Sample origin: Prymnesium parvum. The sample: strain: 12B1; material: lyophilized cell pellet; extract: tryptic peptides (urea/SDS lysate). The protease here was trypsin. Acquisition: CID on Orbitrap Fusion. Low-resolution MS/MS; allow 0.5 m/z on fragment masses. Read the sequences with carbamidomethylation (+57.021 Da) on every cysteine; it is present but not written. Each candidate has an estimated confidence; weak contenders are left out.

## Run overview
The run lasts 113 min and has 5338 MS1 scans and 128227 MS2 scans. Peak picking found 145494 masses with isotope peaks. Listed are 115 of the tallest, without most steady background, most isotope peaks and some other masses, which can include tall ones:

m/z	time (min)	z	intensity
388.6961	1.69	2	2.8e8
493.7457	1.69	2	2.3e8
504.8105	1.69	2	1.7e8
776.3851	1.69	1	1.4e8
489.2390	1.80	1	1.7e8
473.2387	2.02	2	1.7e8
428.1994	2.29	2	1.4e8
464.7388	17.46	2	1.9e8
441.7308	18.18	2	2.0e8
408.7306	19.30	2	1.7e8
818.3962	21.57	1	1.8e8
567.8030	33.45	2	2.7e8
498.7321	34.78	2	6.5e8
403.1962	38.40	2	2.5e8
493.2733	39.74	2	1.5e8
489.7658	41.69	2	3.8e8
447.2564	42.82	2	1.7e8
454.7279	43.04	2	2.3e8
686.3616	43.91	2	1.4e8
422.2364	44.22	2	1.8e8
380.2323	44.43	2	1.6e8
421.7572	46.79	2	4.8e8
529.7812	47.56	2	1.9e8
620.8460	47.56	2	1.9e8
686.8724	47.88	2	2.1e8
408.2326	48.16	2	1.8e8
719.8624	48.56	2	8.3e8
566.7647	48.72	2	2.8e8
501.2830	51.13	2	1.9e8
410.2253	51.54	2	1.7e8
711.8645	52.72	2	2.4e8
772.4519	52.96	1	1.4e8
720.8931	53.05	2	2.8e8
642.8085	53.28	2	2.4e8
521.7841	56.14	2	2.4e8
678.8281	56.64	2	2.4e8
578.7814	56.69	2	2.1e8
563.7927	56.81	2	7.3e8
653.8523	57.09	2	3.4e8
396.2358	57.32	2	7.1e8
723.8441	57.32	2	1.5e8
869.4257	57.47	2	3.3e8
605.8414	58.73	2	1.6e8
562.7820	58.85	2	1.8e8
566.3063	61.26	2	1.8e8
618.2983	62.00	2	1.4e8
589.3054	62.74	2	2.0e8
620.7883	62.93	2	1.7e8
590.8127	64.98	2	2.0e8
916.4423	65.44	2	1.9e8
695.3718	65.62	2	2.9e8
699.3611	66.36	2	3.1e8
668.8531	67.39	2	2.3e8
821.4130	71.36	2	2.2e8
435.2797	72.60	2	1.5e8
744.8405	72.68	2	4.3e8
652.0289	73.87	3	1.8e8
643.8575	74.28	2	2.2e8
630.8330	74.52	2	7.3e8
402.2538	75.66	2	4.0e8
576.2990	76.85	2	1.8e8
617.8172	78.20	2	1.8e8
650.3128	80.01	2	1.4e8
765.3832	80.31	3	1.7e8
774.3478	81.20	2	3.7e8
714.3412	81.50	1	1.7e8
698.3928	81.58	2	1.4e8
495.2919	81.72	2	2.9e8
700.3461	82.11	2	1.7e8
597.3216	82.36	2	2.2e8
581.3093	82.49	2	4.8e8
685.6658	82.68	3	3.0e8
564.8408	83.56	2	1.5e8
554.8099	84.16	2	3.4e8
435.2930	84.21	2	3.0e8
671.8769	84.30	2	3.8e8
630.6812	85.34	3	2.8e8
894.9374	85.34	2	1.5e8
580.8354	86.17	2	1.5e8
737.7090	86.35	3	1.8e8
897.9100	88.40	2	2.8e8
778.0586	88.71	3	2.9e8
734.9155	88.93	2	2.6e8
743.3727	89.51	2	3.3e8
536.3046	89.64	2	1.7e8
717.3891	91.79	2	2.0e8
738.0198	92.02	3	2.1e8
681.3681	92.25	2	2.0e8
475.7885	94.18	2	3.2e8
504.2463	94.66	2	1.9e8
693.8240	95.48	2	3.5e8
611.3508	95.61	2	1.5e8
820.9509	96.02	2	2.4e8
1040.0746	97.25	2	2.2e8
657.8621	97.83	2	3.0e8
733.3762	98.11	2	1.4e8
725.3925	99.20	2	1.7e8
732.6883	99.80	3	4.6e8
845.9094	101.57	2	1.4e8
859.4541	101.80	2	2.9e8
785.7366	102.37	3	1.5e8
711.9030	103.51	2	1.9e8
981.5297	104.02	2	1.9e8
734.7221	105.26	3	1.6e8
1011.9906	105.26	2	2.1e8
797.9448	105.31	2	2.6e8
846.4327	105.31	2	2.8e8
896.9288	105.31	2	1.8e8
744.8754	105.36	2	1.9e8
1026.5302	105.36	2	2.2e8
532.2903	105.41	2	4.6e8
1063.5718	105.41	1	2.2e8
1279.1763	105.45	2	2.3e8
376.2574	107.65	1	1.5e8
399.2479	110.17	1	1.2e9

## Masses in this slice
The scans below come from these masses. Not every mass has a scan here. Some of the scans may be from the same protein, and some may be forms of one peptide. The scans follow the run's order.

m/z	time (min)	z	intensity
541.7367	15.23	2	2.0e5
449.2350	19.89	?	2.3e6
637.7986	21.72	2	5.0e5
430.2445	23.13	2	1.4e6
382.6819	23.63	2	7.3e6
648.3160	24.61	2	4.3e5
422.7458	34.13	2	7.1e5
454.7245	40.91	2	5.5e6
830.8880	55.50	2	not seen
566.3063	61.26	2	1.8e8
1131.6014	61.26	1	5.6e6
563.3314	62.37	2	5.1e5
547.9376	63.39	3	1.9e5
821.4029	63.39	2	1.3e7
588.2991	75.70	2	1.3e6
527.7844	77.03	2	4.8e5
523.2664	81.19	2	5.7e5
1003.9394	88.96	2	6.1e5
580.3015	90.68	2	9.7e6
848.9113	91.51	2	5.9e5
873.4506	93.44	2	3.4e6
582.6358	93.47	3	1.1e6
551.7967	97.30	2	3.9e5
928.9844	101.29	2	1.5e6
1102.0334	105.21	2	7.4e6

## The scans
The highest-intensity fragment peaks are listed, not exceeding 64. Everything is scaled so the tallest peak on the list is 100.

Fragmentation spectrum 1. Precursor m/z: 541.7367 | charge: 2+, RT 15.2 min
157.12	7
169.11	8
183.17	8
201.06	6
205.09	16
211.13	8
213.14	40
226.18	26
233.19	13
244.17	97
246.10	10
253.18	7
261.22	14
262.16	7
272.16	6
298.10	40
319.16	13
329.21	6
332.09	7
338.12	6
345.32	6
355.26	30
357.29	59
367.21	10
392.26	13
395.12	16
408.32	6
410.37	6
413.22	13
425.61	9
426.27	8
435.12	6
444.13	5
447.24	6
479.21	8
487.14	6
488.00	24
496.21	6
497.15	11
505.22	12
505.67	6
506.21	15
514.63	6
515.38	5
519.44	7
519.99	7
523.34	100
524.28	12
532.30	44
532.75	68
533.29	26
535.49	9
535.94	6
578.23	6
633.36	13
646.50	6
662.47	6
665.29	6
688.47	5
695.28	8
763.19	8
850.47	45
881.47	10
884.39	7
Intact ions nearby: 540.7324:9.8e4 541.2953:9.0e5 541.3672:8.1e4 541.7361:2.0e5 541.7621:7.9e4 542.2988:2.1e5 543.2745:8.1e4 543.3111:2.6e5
Peptide: TMSGQMQGSR
Estimated probability: 0.99
Peaks accounted for:
532.75  prec-H2O^2+
850.47  y8
205.09  a2
233.19  b2
319.16  y3
505.22  b5
157.12  y1-H2O
447.24  y4
578.23  y5
487.14  b5-H2O
688.47  y6-H2O

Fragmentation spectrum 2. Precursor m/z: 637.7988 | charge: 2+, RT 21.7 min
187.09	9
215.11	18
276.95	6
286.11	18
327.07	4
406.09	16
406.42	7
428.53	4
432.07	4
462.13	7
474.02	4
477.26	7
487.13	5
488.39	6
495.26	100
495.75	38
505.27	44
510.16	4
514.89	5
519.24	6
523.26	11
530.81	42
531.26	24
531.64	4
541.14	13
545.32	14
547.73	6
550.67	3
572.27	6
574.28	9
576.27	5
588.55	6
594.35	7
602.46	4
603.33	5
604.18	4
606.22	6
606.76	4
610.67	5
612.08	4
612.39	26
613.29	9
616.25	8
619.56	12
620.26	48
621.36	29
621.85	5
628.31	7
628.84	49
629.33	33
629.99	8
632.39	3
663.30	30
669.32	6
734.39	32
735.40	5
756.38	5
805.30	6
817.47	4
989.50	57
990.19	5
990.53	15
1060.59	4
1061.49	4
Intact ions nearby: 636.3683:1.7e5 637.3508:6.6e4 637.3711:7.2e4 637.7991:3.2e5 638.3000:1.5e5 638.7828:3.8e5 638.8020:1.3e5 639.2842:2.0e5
Peptide: DVAPSAAGSGGTER
Estimated probability: 0.99
Peaks accounted for:
495.26  y11^2+
989.50  y11
628.84  prec-H2O^2+
530.81  y12^2+
734.39  y8
663.30  y7
612.39  b7
286.11  b3
215.11  b2
541.14  b6
523.26  b6-H2O
613.29  b7 13C
187.09  a2
594.35  b7-H2O
462.13  y4
519.24  y5
669.32  b8
606.22  y6
805.30  y9
756.38  b9
735.40  y8 13C
1060.59  y12

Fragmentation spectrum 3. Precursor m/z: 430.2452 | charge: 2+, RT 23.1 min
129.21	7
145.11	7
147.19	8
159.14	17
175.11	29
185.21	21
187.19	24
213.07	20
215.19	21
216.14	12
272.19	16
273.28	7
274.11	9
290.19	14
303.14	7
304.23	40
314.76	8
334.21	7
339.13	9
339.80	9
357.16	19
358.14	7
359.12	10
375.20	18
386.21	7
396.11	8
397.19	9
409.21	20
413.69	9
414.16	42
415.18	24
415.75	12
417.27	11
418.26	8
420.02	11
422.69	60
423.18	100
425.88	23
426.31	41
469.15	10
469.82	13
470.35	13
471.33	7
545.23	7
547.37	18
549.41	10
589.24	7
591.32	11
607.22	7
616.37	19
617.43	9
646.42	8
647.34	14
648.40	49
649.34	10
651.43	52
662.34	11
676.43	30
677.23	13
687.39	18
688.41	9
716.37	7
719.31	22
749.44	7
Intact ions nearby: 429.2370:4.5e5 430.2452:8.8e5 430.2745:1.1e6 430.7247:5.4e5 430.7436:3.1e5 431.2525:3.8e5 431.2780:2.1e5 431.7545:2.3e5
Peptide: no peptide assigned

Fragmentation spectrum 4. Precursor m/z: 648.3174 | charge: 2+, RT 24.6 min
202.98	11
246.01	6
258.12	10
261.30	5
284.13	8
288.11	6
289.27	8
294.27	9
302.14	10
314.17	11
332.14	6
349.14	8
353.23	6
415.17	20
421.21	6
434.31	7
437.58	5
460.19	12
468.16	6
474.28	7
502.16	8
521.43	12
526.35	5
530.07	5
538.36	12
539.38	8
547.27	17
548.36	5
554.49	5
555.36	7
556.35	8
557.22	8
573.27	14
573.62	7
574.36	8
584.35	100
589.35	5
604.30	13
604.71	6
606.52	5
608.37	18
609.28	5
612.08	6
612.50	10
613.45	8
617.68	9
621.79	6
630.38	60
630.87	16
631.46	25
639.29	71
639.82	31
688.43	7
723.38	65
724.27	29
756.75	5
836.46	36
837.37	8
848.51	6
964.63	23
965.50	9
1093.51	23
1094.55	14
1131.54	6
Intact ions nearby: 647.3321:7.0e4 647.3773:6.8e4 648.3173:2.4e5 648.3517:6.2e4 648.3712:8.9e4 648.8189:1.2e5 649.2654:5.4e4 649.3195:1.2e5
Peptide: TTEQIDSSSTVK
Estimated probability: 0.99
Peaks accounted for:
639.29  prec-H2O^2+
723.38  y7
836.46  y8
724.27  y7 13C
964.63  y9
1093.51  y10
608.37  y6
547.27  y10^2+
573.27  b5
1094.55  y10 13C
521.43  y5
460.19  b4
538.36  y10-H2O^2+
314.17  b3-H2O
202.98  b2
965.50  y9 13C
556.35  b5-NH3
837.37  y8 13C
555.36  b5-H2O
688.43  b6
434.31  y4
332.14  b3
1131.54  b11-H2O
609.28  y6 13C

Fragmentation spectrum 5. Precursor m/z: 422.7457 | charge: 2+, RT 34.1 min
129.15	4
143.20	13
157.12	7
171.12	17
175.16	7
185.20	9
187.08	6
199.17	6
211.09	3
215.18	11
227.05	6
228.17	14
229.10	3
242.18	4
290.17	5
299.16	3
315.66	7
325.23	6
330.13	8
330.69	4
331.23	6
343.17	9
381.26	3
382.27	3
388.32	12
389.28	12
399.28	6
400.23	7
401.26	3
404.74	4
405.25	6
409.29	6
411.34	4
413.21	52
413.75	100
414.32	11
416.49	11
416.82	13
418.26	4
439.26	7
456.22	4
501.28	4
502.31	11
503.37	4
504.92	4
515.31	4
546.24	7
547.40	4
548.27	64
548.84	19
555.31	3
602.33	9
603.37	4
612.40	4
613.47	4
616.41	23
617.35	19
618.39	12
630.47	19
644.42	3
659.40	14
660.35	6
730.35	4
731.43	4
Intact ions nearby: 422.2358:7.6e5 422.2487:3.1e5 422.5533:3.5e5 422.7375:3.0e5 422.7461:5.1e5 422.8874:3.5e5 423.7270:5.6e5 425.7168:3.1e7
Peptide: LTQLVDR
Estimated probability: 0.99
Peaks accounted for:
413.75  prec-H2O^2+
630.47  y5
389.28  y3
502.31  y4
215.18  b2
343.17  b3
175.16  y1
157.12  y1-H2O
439.26  b4-NH3
187.08  a2
325.23  b3-H2O
290.17  y2
731.43  y6
456.22  b4
503.37  y4 13C
612.40  y5-H2O
555.31  b5

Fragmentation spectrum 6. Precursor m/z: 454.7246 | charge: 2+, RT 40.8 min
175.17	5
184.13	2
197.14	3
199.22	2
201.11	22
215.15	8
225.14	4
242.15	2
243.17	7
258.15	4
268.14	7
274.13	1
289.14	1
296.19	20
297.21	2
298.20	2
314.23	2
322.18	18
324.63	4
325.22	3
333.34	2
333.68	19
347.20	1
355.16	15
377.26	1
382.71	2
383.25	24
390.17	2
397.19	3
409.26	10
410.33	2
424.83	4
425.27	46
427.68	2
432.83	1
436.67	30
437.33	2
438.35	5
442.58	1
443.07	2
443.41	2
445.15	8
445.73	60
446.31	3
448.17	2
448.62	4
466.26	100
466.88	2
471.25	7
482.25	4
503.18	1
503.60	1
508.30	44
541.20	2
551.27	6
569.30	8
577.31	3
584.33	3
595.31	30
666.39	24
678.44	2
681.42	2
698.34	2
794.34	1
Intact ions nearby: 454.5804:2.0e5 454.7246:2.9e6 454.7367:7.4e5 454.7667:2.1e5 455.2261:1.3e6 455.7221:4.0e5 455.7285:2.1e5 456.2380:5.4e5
Peptide: ELAEGSFR
Estimated probability: 0.98
Peaks accounted for:
466.26  y4
445.73  prec-H2O^2+
425.27  b4-H2O
595.31  y5
666.39  y6
296.19  b3-H2O
333.68  y6^2+
322.18  y2
409.26  y3
215.15  a2
569.30  b6-H2O
243.17  b2
175.17  y1
482.25  b5-H2O
225.14  b2-H2O
577.31  y5-H2O
298.20  y5^2+
448.17  y4-H2O
314.23  b3
410.33  y3 13C

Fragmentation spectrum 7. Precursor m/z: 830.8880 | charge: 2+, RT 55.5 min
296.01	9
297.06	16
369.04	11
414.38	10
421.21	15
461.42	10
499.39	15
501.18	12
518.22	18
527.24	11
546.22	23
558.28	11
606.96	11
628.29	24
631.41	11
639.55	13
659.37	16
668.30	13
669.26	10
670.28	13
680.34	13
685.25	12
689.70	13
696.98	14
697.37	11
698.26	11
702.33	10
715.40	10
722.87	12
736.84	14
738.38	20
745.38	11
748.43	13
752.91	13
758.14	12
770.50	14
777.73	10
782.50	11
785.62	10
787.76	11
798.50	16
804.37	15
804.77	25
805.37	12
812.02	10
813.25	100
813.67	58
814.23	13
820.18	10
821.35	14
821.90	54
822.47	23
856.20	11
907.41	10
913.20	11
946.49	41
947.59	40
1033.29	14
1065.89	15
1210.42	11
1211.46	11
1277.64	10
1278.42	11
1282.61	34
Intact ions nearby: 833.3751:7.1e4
Peptide: GVLNDESPTSDGNLSR
Estimated probability: 0.99
Peaks accounted for:
821.90  prec-H2O^2+
946.49  y9
628.29  b6
546.22  y5
499.39  b5
1033.29  y10
752.91  y14^2+
639.55  y12^2+
748.43  y7
697.37  b7-H2O
715.40  b7
1277.64  y12

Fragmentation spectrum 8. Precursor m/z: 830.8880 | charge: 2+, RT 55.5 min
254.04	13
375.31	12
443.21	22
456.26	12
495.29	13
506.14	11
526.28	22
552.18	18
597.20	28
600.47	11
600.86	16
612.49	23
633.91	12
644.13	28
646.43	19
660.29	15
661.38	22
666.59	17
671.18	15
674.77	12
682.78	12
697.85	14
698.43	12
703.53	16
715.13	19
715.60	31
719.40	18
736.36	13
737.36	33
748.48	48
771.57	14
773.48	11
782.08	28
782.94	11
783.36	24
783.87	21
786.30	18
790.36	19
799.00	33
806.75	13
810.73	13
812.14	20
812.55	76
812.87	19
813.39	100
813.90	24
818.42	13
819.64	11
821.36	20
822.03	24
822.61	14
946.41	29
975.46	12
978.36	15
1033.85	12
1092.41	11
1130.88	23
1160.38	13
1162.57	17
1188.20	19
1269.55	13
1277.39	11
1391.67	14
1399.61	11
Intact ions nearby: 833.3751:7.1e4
Same precursor as scan 7 and at about the same time. The peaks in common include that scan's b7, y7 and y9.
Peptide: GVLNDESPTSDGNLSR
Estimated probability: 0.99
Peaks accounted for:
812.55  b8
748.48  y7
715.60  b7
946.41  y9
822.03  prec-H2O^2+
661.38  y6
1162.57  y11
1391.67  y13
1269.55  b13-NH3
1033.85  y10
375.31  y3
698.43  b7-NH3
600.47  a6
1399.61  b14

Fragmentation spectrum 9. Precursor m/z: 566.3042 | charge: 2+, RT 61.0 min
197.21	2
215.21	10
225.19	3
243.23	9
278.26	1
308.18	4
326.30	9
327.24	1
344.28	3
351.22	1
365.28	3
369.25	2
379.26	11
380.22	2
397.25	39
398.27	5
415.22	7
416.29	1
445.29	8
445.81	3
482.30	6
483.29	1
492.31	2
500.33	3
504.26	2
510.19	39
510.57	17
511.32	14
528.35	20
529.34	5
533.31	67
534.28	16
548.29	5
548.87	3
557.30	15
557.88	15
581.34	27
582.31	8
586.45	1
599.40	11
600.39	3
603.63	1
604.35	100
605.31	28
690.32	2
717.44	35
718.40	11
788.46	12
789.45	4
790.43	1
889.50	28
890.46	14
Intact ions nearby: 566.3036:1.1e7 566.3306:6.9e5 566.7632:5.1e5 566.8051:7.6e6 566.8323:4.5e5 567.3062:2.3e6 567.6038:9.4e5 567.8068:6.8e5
Peptide: EITALAPASMK
Estimated probability: 0.99
Peaks accounted for:
604.35  y6
533.31  y5
397.25  b4-H2O
717.44  y7
889.50  y9
605.31  y6 13C
581.34  b6-H2O
528.35  b5
534.28  y5 13C
557.30  prec-H2O^2+
890.46  y9 13C
788.46  y8
718.40  y7 13C
599.40  b6
215.21  a2
326.30  b3-H2O
243.23  b2
582.31  b6-H2O 13C
445.29  y9^2+
415.22  b4
529.34  b5 13C
789.45  y8 13C
600.39  b6 13C
344.28  b3
365.28  y3
225.19  b2-H2O
500.33  a5
416.29  b4 13C

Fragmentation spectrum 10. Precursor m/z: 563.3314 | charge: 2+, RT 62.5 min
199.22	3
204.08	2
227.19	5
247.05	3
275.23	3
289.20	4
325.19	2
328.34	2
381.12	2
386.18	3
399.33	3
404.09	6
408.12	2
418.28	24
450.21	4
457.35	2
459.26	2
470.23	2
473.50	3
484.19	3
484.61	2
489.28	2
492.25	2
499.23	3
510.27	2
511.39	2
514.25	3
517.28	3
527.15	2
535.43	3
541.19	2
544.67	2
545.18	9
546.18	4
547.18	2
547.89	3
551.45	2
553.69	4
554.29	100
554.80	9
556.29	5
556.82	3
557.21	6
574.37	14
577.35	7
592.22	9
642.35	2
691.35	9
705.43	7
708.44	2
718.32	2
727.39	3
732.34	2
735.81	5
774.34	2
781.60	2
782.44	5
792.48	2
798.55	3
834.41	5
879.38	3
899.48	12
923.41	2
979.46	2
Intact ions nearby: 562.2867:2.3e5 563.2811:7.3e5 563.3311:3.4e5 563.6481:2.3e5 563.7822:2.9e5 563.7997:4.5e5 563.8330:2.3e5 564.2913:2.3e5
Peptide: LLTADQPVLR
Estimated probability: 0.99
Peaks accounted for:
554.29  prec-H2O^2+
899.48  y8
227.19  b2
199.22  a2
798.55  y7
727.39  y6
484.19  y4
514.25  b5
399.33  b4
642.35  b6

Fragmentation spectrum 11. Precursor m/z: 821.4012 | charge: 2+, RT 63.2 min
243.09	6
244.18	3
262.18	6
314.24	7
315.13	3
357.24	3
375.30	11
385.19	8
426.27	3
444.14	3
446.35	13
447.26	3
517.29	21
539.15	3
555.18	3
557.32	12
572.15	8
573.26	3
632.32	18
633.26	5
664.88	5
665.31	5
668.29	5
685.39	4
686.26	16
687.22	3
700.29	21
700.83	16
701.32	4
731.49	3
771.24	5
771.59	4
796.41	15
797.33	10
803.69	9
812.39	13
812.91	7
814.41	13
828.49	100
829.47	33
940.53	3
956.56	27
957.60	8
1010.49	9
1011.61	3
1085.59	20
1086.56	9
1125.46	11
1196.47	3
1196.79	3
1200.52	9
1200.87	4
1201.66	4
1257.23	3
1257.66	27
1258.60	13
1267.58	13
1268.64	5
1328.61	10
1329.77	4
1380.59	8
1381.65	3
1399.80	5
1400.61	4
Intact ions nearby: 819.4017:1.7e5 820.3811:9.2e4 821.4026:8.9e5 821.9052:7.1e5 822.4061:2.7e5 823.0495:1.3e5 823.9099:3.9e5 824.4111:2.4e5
Peptide: IEAAGDEQPVDAALSR
Estimated probability: 0.99
Peaks accounted for:
828.49  y8
829.47  y8 13C
956.56  y9
1257.66  y12
517.29  y5
700.29  y14^2+
1085.59  y10
632.32  y6
686.26  b7
796.41  b8-H2O
1267.58  b13
812.39  prec-H2O^2+
446.35  y4
1258.60  y12 13C
814.41  b8
557.32  b6
1125.46  b11
375.30  y3
1328.61  y13
1010.49  b10
1200.52  y11
1086.56  y10 13C
957.60  y9 13C
385.19  b4
1380.59  b14
314.24  b3
243.09  b2
262.18  y2
668.29  b7-H2O
1268.64  b13 13C
1399.80  y14
664.88  y13^2+
633.26  y6 13C
1329.77  y13 13C
1400.61  y14 13C
1196.47  b12
687.22  b7 13C
539.15  b6-H2O
1011.61  b10 13C
731.49  y7
447.26  y4 13C

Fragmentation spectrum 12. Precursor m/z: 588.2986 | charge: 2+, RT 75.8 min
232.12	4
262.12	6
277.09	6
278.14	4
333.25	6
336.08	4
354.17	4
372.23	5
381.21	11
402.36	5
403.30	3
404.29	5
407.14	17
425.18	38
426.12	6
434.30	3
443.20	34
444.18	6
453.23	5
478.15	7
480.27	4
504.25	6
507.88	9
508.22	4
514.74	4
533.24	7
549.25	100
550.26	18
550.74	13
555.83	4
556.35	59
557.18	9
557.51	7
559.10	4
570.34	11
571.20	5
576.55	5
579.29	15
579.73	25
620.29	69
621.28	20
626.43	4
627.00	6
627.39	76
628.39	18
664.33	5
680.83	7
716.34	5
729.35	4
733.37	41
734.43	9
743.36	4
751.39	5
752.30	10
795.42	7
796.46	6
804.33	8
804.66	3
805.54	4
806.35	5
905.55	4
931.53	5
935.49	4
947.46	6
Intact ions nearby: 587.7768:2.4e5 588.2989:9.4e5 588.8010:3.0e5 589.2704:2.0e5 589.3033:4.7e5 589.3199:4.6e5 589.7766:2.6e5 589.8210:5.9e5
Peptide: [Formyl]-EITALAPASM[Oxidation]K
Estimated probability: 0.90
Peaks accounted for:
549.25  y5
627.39  b6
620.29  y6
556.35  b5
733.37  y7
425.18  b4-H2O
443.20  b4
621.28  y6 13C
550.26  y5 13C
628.39  b6 13C
579.29  prec-H2O^2+
381.21  y3
734.43  y7 13C
557.18  b5 13C
804.33  y8
795.42  b8
426.12  b4-H2O 13C
277.09  y2-NH3
444.18  b4 13C
372.23  b3
716.34  y7-NH3
453.23  y9^2+
905.55  y9
354.17  b3-H2O

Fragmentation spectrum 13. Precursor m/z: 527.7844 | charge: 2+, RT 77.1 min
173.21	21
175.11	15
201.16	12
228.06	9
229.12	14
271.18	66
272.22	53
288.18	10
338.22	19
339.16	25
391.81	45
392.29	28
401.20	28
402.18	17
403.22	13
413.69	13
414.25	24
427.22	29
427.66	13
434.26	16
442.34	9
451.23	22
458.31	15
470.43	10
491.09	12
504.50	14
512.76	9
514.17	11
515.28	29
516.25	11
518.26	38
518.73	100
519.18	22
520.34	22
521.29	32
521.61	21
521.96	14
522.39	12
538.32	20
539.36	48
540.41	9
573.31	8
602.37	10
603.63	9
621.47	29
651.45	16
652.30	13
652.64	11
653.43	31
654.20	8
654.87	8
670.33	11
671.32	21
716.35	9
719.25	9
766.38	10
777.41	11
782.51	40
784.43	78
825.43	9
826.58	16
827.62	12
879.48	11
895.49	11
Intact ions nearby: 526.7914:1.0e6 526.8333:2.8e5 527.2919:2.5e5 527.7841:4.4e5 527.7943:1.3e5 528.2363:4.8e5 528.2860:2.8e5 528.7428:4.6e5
Peptide: NGVYYGLLR
Estimated probability: 0.99
Peaks accounted for:
518.73  prec-H2O^2+
784.43  y6
271.18  b3
621.47  y5
401.20  y3
434.26  b4
175.11  y1
458.31  y4
288.18  y2
442.34  y7^2+

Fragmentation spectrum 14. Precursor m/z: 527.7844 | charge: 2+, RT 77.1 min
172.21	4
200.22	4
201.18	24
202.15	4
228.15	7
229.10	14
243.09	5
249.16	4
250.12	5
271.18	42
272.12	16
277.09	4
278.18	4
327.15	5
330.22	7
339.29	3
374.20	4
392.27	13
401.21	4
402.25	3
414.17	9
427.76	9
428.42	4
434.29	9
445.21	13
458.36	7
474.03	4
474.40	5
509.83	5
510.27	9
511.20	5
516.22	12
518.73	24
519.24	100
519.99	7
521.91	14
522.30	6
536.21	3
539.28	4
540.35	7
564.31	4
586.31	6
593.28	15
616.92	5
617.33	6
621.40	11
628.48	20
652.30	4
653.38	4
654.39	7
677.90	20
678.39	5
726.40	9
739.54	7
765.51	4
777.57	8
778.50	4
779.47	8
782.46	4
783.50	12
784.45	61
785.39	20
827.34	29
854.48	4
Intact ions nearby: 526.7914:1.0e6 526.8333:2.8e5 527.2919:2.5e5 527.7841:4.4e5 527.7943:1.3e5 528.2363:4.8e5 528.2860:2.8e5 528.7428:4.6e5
Same precursor as scan 13 and at about the same time. Recurring here: scan 13's b3, b4, y3, y4, y5 and y6.
Peptide: NGVYYGLLR
Estimated probability: 0.99
Peaks accounted for:
519.24  prec-H2O^2+
784.45  y6
271.18  b3
785.39  y6 13C
621.40  y5
434.29  b4
458.36  y4
654.39  b6
243.09  a3
401.21  y3
172.21  b2

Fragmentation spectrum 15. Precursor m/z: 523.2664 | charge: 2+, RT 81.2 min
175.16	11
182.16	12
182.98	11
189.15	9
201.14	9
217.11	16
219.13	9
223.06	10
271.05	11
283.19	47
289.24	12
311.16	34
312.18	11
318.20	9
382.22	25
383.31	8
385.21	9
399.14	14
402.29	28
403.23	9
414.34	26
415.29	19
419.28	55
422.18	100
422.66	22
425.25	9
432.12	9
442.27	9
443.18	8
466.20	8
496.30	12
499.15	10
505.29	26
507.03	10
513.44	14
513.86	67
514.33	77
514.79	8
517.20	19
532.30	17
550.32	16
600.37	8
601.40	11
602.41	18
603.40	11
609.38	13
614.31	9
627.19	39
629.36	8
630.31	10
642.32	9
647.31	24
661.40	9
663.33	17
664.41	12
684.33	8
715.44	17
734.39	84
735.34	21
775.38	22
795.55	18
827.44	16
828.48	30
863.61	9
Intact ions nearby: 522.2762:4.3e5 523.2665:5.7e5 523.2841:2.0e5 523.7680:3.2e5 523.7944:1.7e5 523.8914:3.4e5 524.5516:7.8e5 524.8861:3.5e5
Peptide: DSPVDIPFR
Estimated probability: 0.99
Peaks accounted for:
422.18  y7^2+
514.33  prec-H2O^2+
419.28  y3
627.19  b6
647.31  y5
532.30  y4
399.14  b4
175.16  y1

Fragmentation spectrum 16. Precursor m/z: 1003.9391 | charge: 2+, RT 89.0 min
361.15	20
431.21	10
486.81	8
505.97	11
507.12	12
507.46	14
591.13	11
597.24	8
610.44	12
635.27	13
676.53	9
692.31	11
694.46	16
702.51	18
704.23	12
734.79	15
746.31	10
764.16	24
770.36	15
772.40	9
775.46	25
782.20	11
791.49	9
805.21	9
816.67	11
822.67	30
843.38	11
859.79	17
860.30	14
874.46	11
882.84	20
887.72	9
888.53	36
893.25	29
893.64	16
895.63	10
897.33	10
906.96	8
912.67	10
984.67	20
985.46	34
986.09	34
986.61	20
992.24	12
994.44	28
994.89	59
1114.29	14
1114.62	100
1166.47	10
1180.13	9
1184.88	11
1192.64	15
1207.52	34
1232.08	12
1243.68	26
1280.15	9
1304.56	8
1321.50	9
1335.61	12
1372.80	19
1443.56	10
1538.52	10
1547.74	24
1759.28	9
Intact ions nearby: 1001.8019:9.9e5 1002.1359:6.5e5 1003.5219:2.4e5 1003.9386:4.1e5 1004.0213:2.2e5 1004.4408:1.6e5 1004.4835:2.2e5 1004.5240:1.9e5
Peptide: ADDFDAEEPELAEVDVSR
Estimated probability: 0.90
Peaks accounted for:
1114.62  y10
994.89  prec-H2O^2+
888.53  y8
893.25  b8
1243.68  y11
775.46  y7
764.16  b7
361.15  y3
1372.80  y12
635.27  b6
704.23  y6
431.21  b4-H2O
1443.56  y13
746.31  b7-H2O

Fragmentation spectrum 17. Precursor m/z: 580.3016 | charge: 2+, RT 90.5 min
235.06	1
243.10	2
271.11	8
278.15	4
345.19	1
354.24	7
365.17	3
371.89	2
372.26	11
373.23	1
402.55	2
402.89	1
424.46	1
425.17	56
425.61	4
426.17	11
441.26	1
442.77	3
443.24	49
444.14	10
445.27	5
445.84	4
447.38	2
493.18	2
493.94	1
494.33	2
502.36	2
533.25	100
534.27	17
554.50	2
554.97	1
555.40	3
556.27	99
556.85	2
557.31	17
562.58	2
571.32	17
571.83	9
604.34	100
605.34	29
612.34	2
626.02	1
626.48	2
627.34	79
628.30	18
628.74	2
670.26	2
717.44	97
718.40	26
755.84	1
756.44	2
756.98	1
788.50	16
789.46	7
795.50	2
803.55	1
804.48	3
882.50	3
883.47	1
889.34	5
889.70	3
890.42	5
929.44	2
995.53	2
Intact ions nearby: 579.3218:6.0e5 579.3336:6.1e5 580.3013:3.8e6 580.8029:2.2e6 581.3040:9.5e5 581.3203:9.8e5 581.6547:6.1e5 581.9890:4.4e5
Against scan 12, the neutral mass is about 15.99 Da lighter. Shared peaks include that scan's b3, b4, b5, b6 and b8. Shifted by that mass: scan 12's y3 to 365.17, y5 to 533.25, y6 to 604.34, y7 to 717.44, y8 to 788.50.
Peptide: [Formyl]-EITALAPASMK
Estimated probability: 0.90
Peaks accounted for:
533.25  y5
604.34  y6
556.27  b5
717.44  y7
627.34  b6
425.17  b4-H2O
443.24  b4
605.34  y6 13C
718.40  y7 13C
628.30  b6 13C
571.32  prec-H2O^2+
534.27  y5 13C
788.50  y8
372.26  b3
444.14  b4 13C
271.11  b2
789.46  y8 13C
354.24  b3-H2O
889.34  y9
278.15  y2
882.50  b9
365.17  y3
795.50  b8
883.47  b9 13C
373.23  b3 13C

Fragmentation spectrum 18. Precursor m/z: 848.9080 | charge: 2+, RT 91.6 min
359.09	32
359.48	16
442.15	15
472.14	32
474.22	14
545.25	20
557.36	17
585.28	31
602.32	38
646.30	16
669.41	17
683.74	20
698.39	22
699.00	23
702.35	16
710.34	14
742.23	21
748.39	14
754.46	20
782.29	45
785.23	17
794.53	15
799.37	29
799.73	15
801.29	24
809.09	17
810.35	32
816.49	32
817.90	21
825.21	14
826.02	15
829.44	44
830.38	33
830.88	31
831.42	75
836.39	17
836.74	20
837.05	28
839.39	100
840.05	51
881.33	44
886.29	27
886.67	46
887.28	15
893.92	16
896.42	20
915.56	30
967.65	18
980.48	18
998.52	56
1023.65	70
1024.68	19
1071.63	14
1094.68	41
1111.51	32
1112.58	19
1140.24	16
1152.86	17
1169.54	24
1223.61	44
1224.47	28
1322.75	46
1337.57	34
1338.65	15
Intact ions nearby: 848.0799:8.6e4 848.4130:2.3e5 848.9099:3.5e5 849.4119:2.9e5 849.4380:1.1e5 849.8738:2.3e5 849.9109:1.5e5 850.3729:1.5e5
Peptide: FGAVVENVVFEDESR
Estimated probability: 0.90
Peaks accounted for:
840.05  prec-H2O^2+
1322.75  y11
782.29  y6
1223.61  y10
881.33  y7
1094.68  y9
816.49  b8
585.28  b6-H2O
915.56  b9
799.37  b8-NH3
1224.47  y10 13C
980.48  y8
474.22  b5

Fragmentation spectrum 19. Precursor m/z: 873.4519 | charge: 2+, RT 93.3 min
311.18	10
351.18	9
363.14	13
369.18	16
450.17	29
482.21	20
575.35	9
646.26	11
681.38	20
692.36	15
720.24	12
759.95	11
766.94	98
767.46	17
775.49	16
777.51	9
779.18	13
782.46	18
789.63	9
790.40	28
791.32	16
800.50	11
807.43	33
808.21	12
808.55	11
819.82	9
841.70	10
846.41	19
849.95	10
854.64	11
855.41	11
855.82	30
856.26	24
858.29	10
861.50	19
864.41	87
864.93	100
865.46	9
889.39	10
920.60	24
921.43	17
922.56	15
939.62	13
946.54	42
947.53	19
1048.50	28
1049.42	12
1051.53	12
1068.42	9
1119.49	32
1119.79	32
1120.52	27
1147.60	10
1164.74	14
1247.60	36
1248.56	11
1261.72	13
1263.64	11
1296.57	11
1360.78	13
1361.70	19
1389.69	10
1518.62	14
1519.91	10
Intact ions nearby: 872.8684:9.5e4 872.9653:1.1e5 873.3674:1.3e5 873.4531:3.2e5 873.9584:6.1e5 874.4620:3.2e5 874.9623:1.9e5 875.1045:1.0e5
Peptide: QVSALQAQIDELSSTR
Estimated probability: 0.99
Peaks accounted for:
864.41  prec-H2O^2+
1247.60  y11
807.43  y7
1119.79  y10
450.17  y4
790.40  y7-NH3
1048.50  y9
920.60  y8
681.38  b7-NH3
482.21  b5-NH3
369.18  b4-NH3
791.32  y7-NH3 13C
692.36  y6
1518.62  y14
939.62  b9
1360.78  y12
363.14  y3
1049.42  y9 13C
759.95  y14^2+
1248.56  y11 13C
1296.57  b12

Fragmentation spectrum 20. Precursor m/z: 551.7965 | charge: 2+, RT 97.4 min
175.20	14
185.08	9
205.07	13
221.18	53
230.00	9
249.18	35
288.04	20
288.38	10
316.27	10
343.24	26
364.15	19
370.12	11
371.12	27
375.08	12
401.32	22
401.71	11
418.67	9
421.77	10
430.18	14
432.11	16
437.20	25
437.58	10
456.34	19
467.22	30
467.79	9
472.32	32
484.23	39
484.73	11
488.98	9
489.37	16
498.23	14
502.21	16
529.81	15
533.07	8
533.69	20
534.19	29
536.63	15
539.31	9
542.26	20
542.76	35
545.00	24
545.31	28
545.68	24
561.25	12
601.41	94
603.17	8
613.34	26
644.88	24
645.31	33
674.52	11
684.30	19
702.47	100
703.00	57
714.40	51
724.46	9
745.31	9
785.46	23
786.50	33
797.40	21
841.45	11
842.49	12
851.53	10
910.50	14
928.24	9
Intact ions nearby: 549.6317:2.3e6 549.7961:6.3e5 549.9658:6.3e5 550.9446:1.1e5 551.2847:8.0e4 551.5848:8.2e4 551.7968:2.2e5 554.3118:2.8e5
Peptide: EMGAIEALLR
Estimated probability: 0.99
Peaks accounted for:
702.47  b7
601.41  y5
714.40  y6
484.23  b5-H2O
542.76  prec-H2O^2+
472.32  y4
371.12  b4-H2O
613.34  b6-H2O
785.46  y7
401.32  y3
797.40  b8-H2O
684.30  b7-H2O
502.21  b5
910.50  b9-H2O
175.20  y1
842.49  y8
421.77  y8^2+

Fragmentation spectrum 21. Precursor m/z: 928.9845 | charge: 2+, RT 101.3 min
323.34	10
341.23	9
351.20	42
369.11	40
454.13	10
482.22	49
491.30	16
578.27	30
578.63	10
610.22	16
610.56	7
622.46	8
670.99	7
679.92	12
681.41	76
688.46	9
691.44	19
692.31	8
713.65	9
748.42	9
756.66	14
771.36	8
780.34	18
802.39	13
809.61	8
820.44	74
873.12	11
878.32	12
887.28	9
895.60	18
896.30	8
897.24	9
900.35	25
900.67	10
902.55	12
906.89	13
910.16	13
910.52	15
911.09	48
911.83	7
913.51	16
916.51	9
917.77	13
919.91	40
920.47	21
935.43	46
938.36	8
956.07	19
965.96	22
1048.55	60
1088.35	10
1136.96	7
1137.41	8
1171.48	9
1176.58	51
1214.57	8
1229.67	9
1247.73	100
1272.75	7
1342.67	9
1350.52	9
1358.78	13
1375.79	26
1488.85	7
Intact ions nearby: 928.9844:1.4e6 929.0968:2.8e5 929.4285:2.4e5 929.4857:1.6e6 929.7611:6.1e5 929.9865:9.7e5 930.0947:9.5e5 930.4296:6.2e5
Peptide: [Gln->pyro-Glu]-QVSALQAQIDELSSTRK
Estimated probability: 0.99
Peaks accounted for:
1247.73  y11
681.41  b7
820.44  y7
1048.55  y9
1176.58  y10
482.22  b5
935.43  y8
351.20  b4-H2O
919.91  prec-H2O^2+
369.11  b4
578.27  y5
1375.79  y12
691.44  y6
780.34  y14^2+
491.30  y4
610.22  b6
1358.78  y12-NH3
802.39  y7-H2O
688.46  y12^2+
1229.67  y11-H2O
341.23  a4
692.31  y6 13C
771.36  y14-H2O^2+
1488.85  y13

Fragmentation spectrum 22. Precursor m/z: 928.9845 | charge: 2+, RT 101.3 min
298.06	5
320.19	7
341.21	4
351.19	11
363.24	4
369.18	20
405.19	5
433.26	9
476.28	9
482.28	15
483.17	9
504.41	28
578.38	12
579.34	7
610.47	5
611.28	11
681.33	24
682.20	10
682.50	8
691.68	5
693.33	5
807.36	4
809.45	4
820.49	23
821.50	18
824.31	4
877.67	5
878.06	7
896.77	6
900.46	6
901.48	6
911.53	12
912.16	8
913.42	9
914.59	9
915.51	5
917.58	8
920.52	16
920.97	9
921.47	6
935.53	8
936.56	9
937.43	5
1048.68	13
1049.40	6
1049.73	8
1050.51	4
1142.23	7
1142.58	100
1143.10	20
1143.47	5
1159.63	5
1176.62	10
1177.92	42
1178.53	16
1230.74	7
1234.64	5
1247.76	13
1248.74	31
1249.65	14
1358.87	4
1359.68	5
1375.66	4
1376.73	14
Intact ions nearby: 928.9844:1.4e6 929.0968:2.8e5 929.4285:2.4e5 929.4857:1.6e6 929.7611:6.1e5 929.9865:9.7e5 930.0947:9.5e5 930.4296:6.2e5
Same precursor as scan 21 and at about the same time. Shared peaks include scan 21's b7, y5, y7, y8, y9, y10, y11 and y12.
Peptide: [Gln->pyro-Glu]-QVSALQAQIDELSSTRK
Estimated probability: 0.99
Peaks accounted for:
681.33  b7
820.49  y7
369.18  b4
482.28  b5
1247.76  y11
1048.68  y9
578.38  y5
351.19  b4-H2O
1176.62  y10
682.20  b7 13C
920.97  prec-NH3^2+
917.58  y8-H2O
935.53  y8
1230.74  y11-NH3
1159.63  y10-NH3
610.47  b6
298.06  b3
341.21  a4
809.45  b8
1375.66  y12

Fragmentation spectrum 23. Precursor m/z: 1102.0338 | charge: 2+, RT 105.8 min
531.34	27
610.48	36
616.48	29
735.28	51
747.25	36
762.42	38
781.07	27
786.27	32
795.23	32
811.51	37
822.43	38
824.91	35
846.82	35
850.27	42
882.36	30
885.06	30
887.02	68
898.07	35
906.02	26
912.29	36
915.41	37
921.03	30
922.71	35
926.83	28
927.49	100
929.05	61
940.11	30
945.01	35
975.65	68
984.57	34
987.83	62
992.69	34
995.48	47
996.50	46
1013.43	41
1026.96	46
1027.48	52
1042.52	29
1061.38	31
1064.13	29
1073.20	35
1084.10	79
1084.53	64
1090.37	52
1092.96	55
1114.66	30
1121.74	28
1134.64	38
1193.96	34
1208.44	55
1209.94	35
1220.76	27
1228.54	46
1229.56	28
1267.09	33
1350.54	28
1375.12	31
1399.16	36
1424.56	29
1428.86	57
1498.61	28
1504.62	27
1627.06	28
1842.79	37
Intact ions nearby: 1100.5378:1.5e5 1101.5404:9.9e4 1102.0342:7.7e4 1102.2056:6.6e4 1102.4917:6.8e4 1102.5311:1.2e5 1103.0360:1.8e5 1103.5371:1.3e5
Peptide: DLYANVVLSGGTTM[Oxidation]YAGIADR
Estimated probability: 0.99
Peaks accounted for:
975.65  b9
1428.86  y14
1092.96  prec-H2O^2+
1228.54  y12
1013.43  y9
1842.79  b18
912.29  y8
1114.66  y10
1627.06  y16
1229.56  y12 13C
531.34  y5

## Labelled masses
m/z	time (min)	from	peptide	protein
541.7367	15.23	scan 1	TMSGQMQGSR	SAP domain-containing protein (A0AB34IHH0)
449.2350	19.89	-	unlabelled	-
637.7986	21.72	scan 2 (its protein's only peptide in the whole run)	DVAPSAAGSGGTER	C2 NT-type domain-containing protein (A0AB34IHV8) (rests on one peptide)
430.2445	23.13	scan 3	unlabelled	-
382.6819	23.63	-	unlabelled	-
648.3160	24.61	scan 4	TTEQIDSSSTVK	ADF-H domain-containing protein (A0AB34IEX3)
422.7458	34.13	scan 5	LTQLVDR	ADF-H domain-containing protein (A0AB34IEX3)
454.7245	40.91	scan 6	ELAEGSFR	Uncharacterized protein (A0AB34J475)
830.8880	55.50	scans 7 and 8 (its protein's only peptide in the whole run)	GVLNDESPTSDGNLSR	Magnesium transporter (A0AB34K360) (rests on one peptide)
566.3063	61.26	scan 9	EITALAPASMK	Actin (A0AB34JCJ1)
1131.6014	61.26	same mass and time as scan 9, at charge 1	EITALAPASMK	Actin (A0AB34JCJ1)
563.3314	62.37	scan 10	LLTADQPVLR	Armadillo repeat-containing protein 8 (A0AB34JKS0)
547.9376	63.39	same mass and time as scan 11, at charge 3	IEAAGDEQPVDAALSR	Uncharacterized protein (A0AB34J475)
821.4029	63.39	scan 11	IEAAGDEQPVDAALSR	Uncharacterized protein (A0AB34J475)
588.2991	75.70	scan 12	[Formyl]-EITALAPASM[Oxidation]K	Actin (A0AB34JCJ1)
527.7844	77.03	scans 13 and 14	NGVYYGLLR	ADF-H domain-containing protein (A0AB34IEX3)
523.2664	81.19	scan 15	DSPVDIPFR	SAP domain-containing protein (A0AB34IHH0)
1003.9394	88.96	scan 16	ADDFDAEEPELAEVDVSR	Armadillo repeat-containing protein 8 (A0AB34JKS0)
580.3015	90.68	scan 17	[Formyl]-EITALAPASMK	Actin (A0AB34JCJ1)
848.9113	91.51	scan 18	FGAVVENVVFEDESR	phosphoenolpyruvate carboxykinase (ATP) (A0AB34JSS8)
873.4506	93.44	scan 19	QVSALQAQIDELSSTR	Uncharacterized protein (A0AB34J475)
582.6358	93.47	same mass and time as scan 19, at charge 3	QVSALQAQIDELSSTR	Uncharacterized protein (A0AB34J475)
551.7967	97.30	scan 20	EMGAIEALLR	Armadillo repeat-containing protein 8 (A0AB34JKS0)
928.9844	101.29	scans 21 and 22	[Gln->pyro-Glu]-QVSALQAQIDELSSTRK	Uncharacterized protein (A0AB34J475)
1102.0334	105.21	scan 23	DLYANVVLSGGTTM[Oxidation]YAGIADR	Actin (A0AB34JCJ1)

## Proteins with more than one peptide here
- Scans 1 and 15: 2 peptides of SAP domain-containing protein (AB1Y20_013831, A0AB34IHH0). These scans cover residues 224-233 and 308-316 of its 325 residues.
- Scans 4, 5, 13 and 14: 3 peptides of ADF-H domain-containing protein (AB1Y20_014697, A0AB34IEX3). These scans cover residues 76-87, 412-420 and 591-597 of its 664 residues.
- Scans 6, 11, 19, 21 and 22: 4 peptides of Uncharacterized protein (AB1Y20_006109, A0AB34J475). These scans cover residues 158-198 of its 299 residues.
- Scans 9, 12, 17 and 23: 2 peptides of Actin (AB1Y20_008136, A0AB34JCJ1). These scans cover residues 293-313 and 317-327 of its 376 residues.
- Scans 10, 16 and 20: 3 peptides of Armadillo repeat-containing protein 8 (AB1Y20_017624, A0AB34JKS0). These scans cover residues 5-22, 367-376 and 833-842 of its 1069 residues.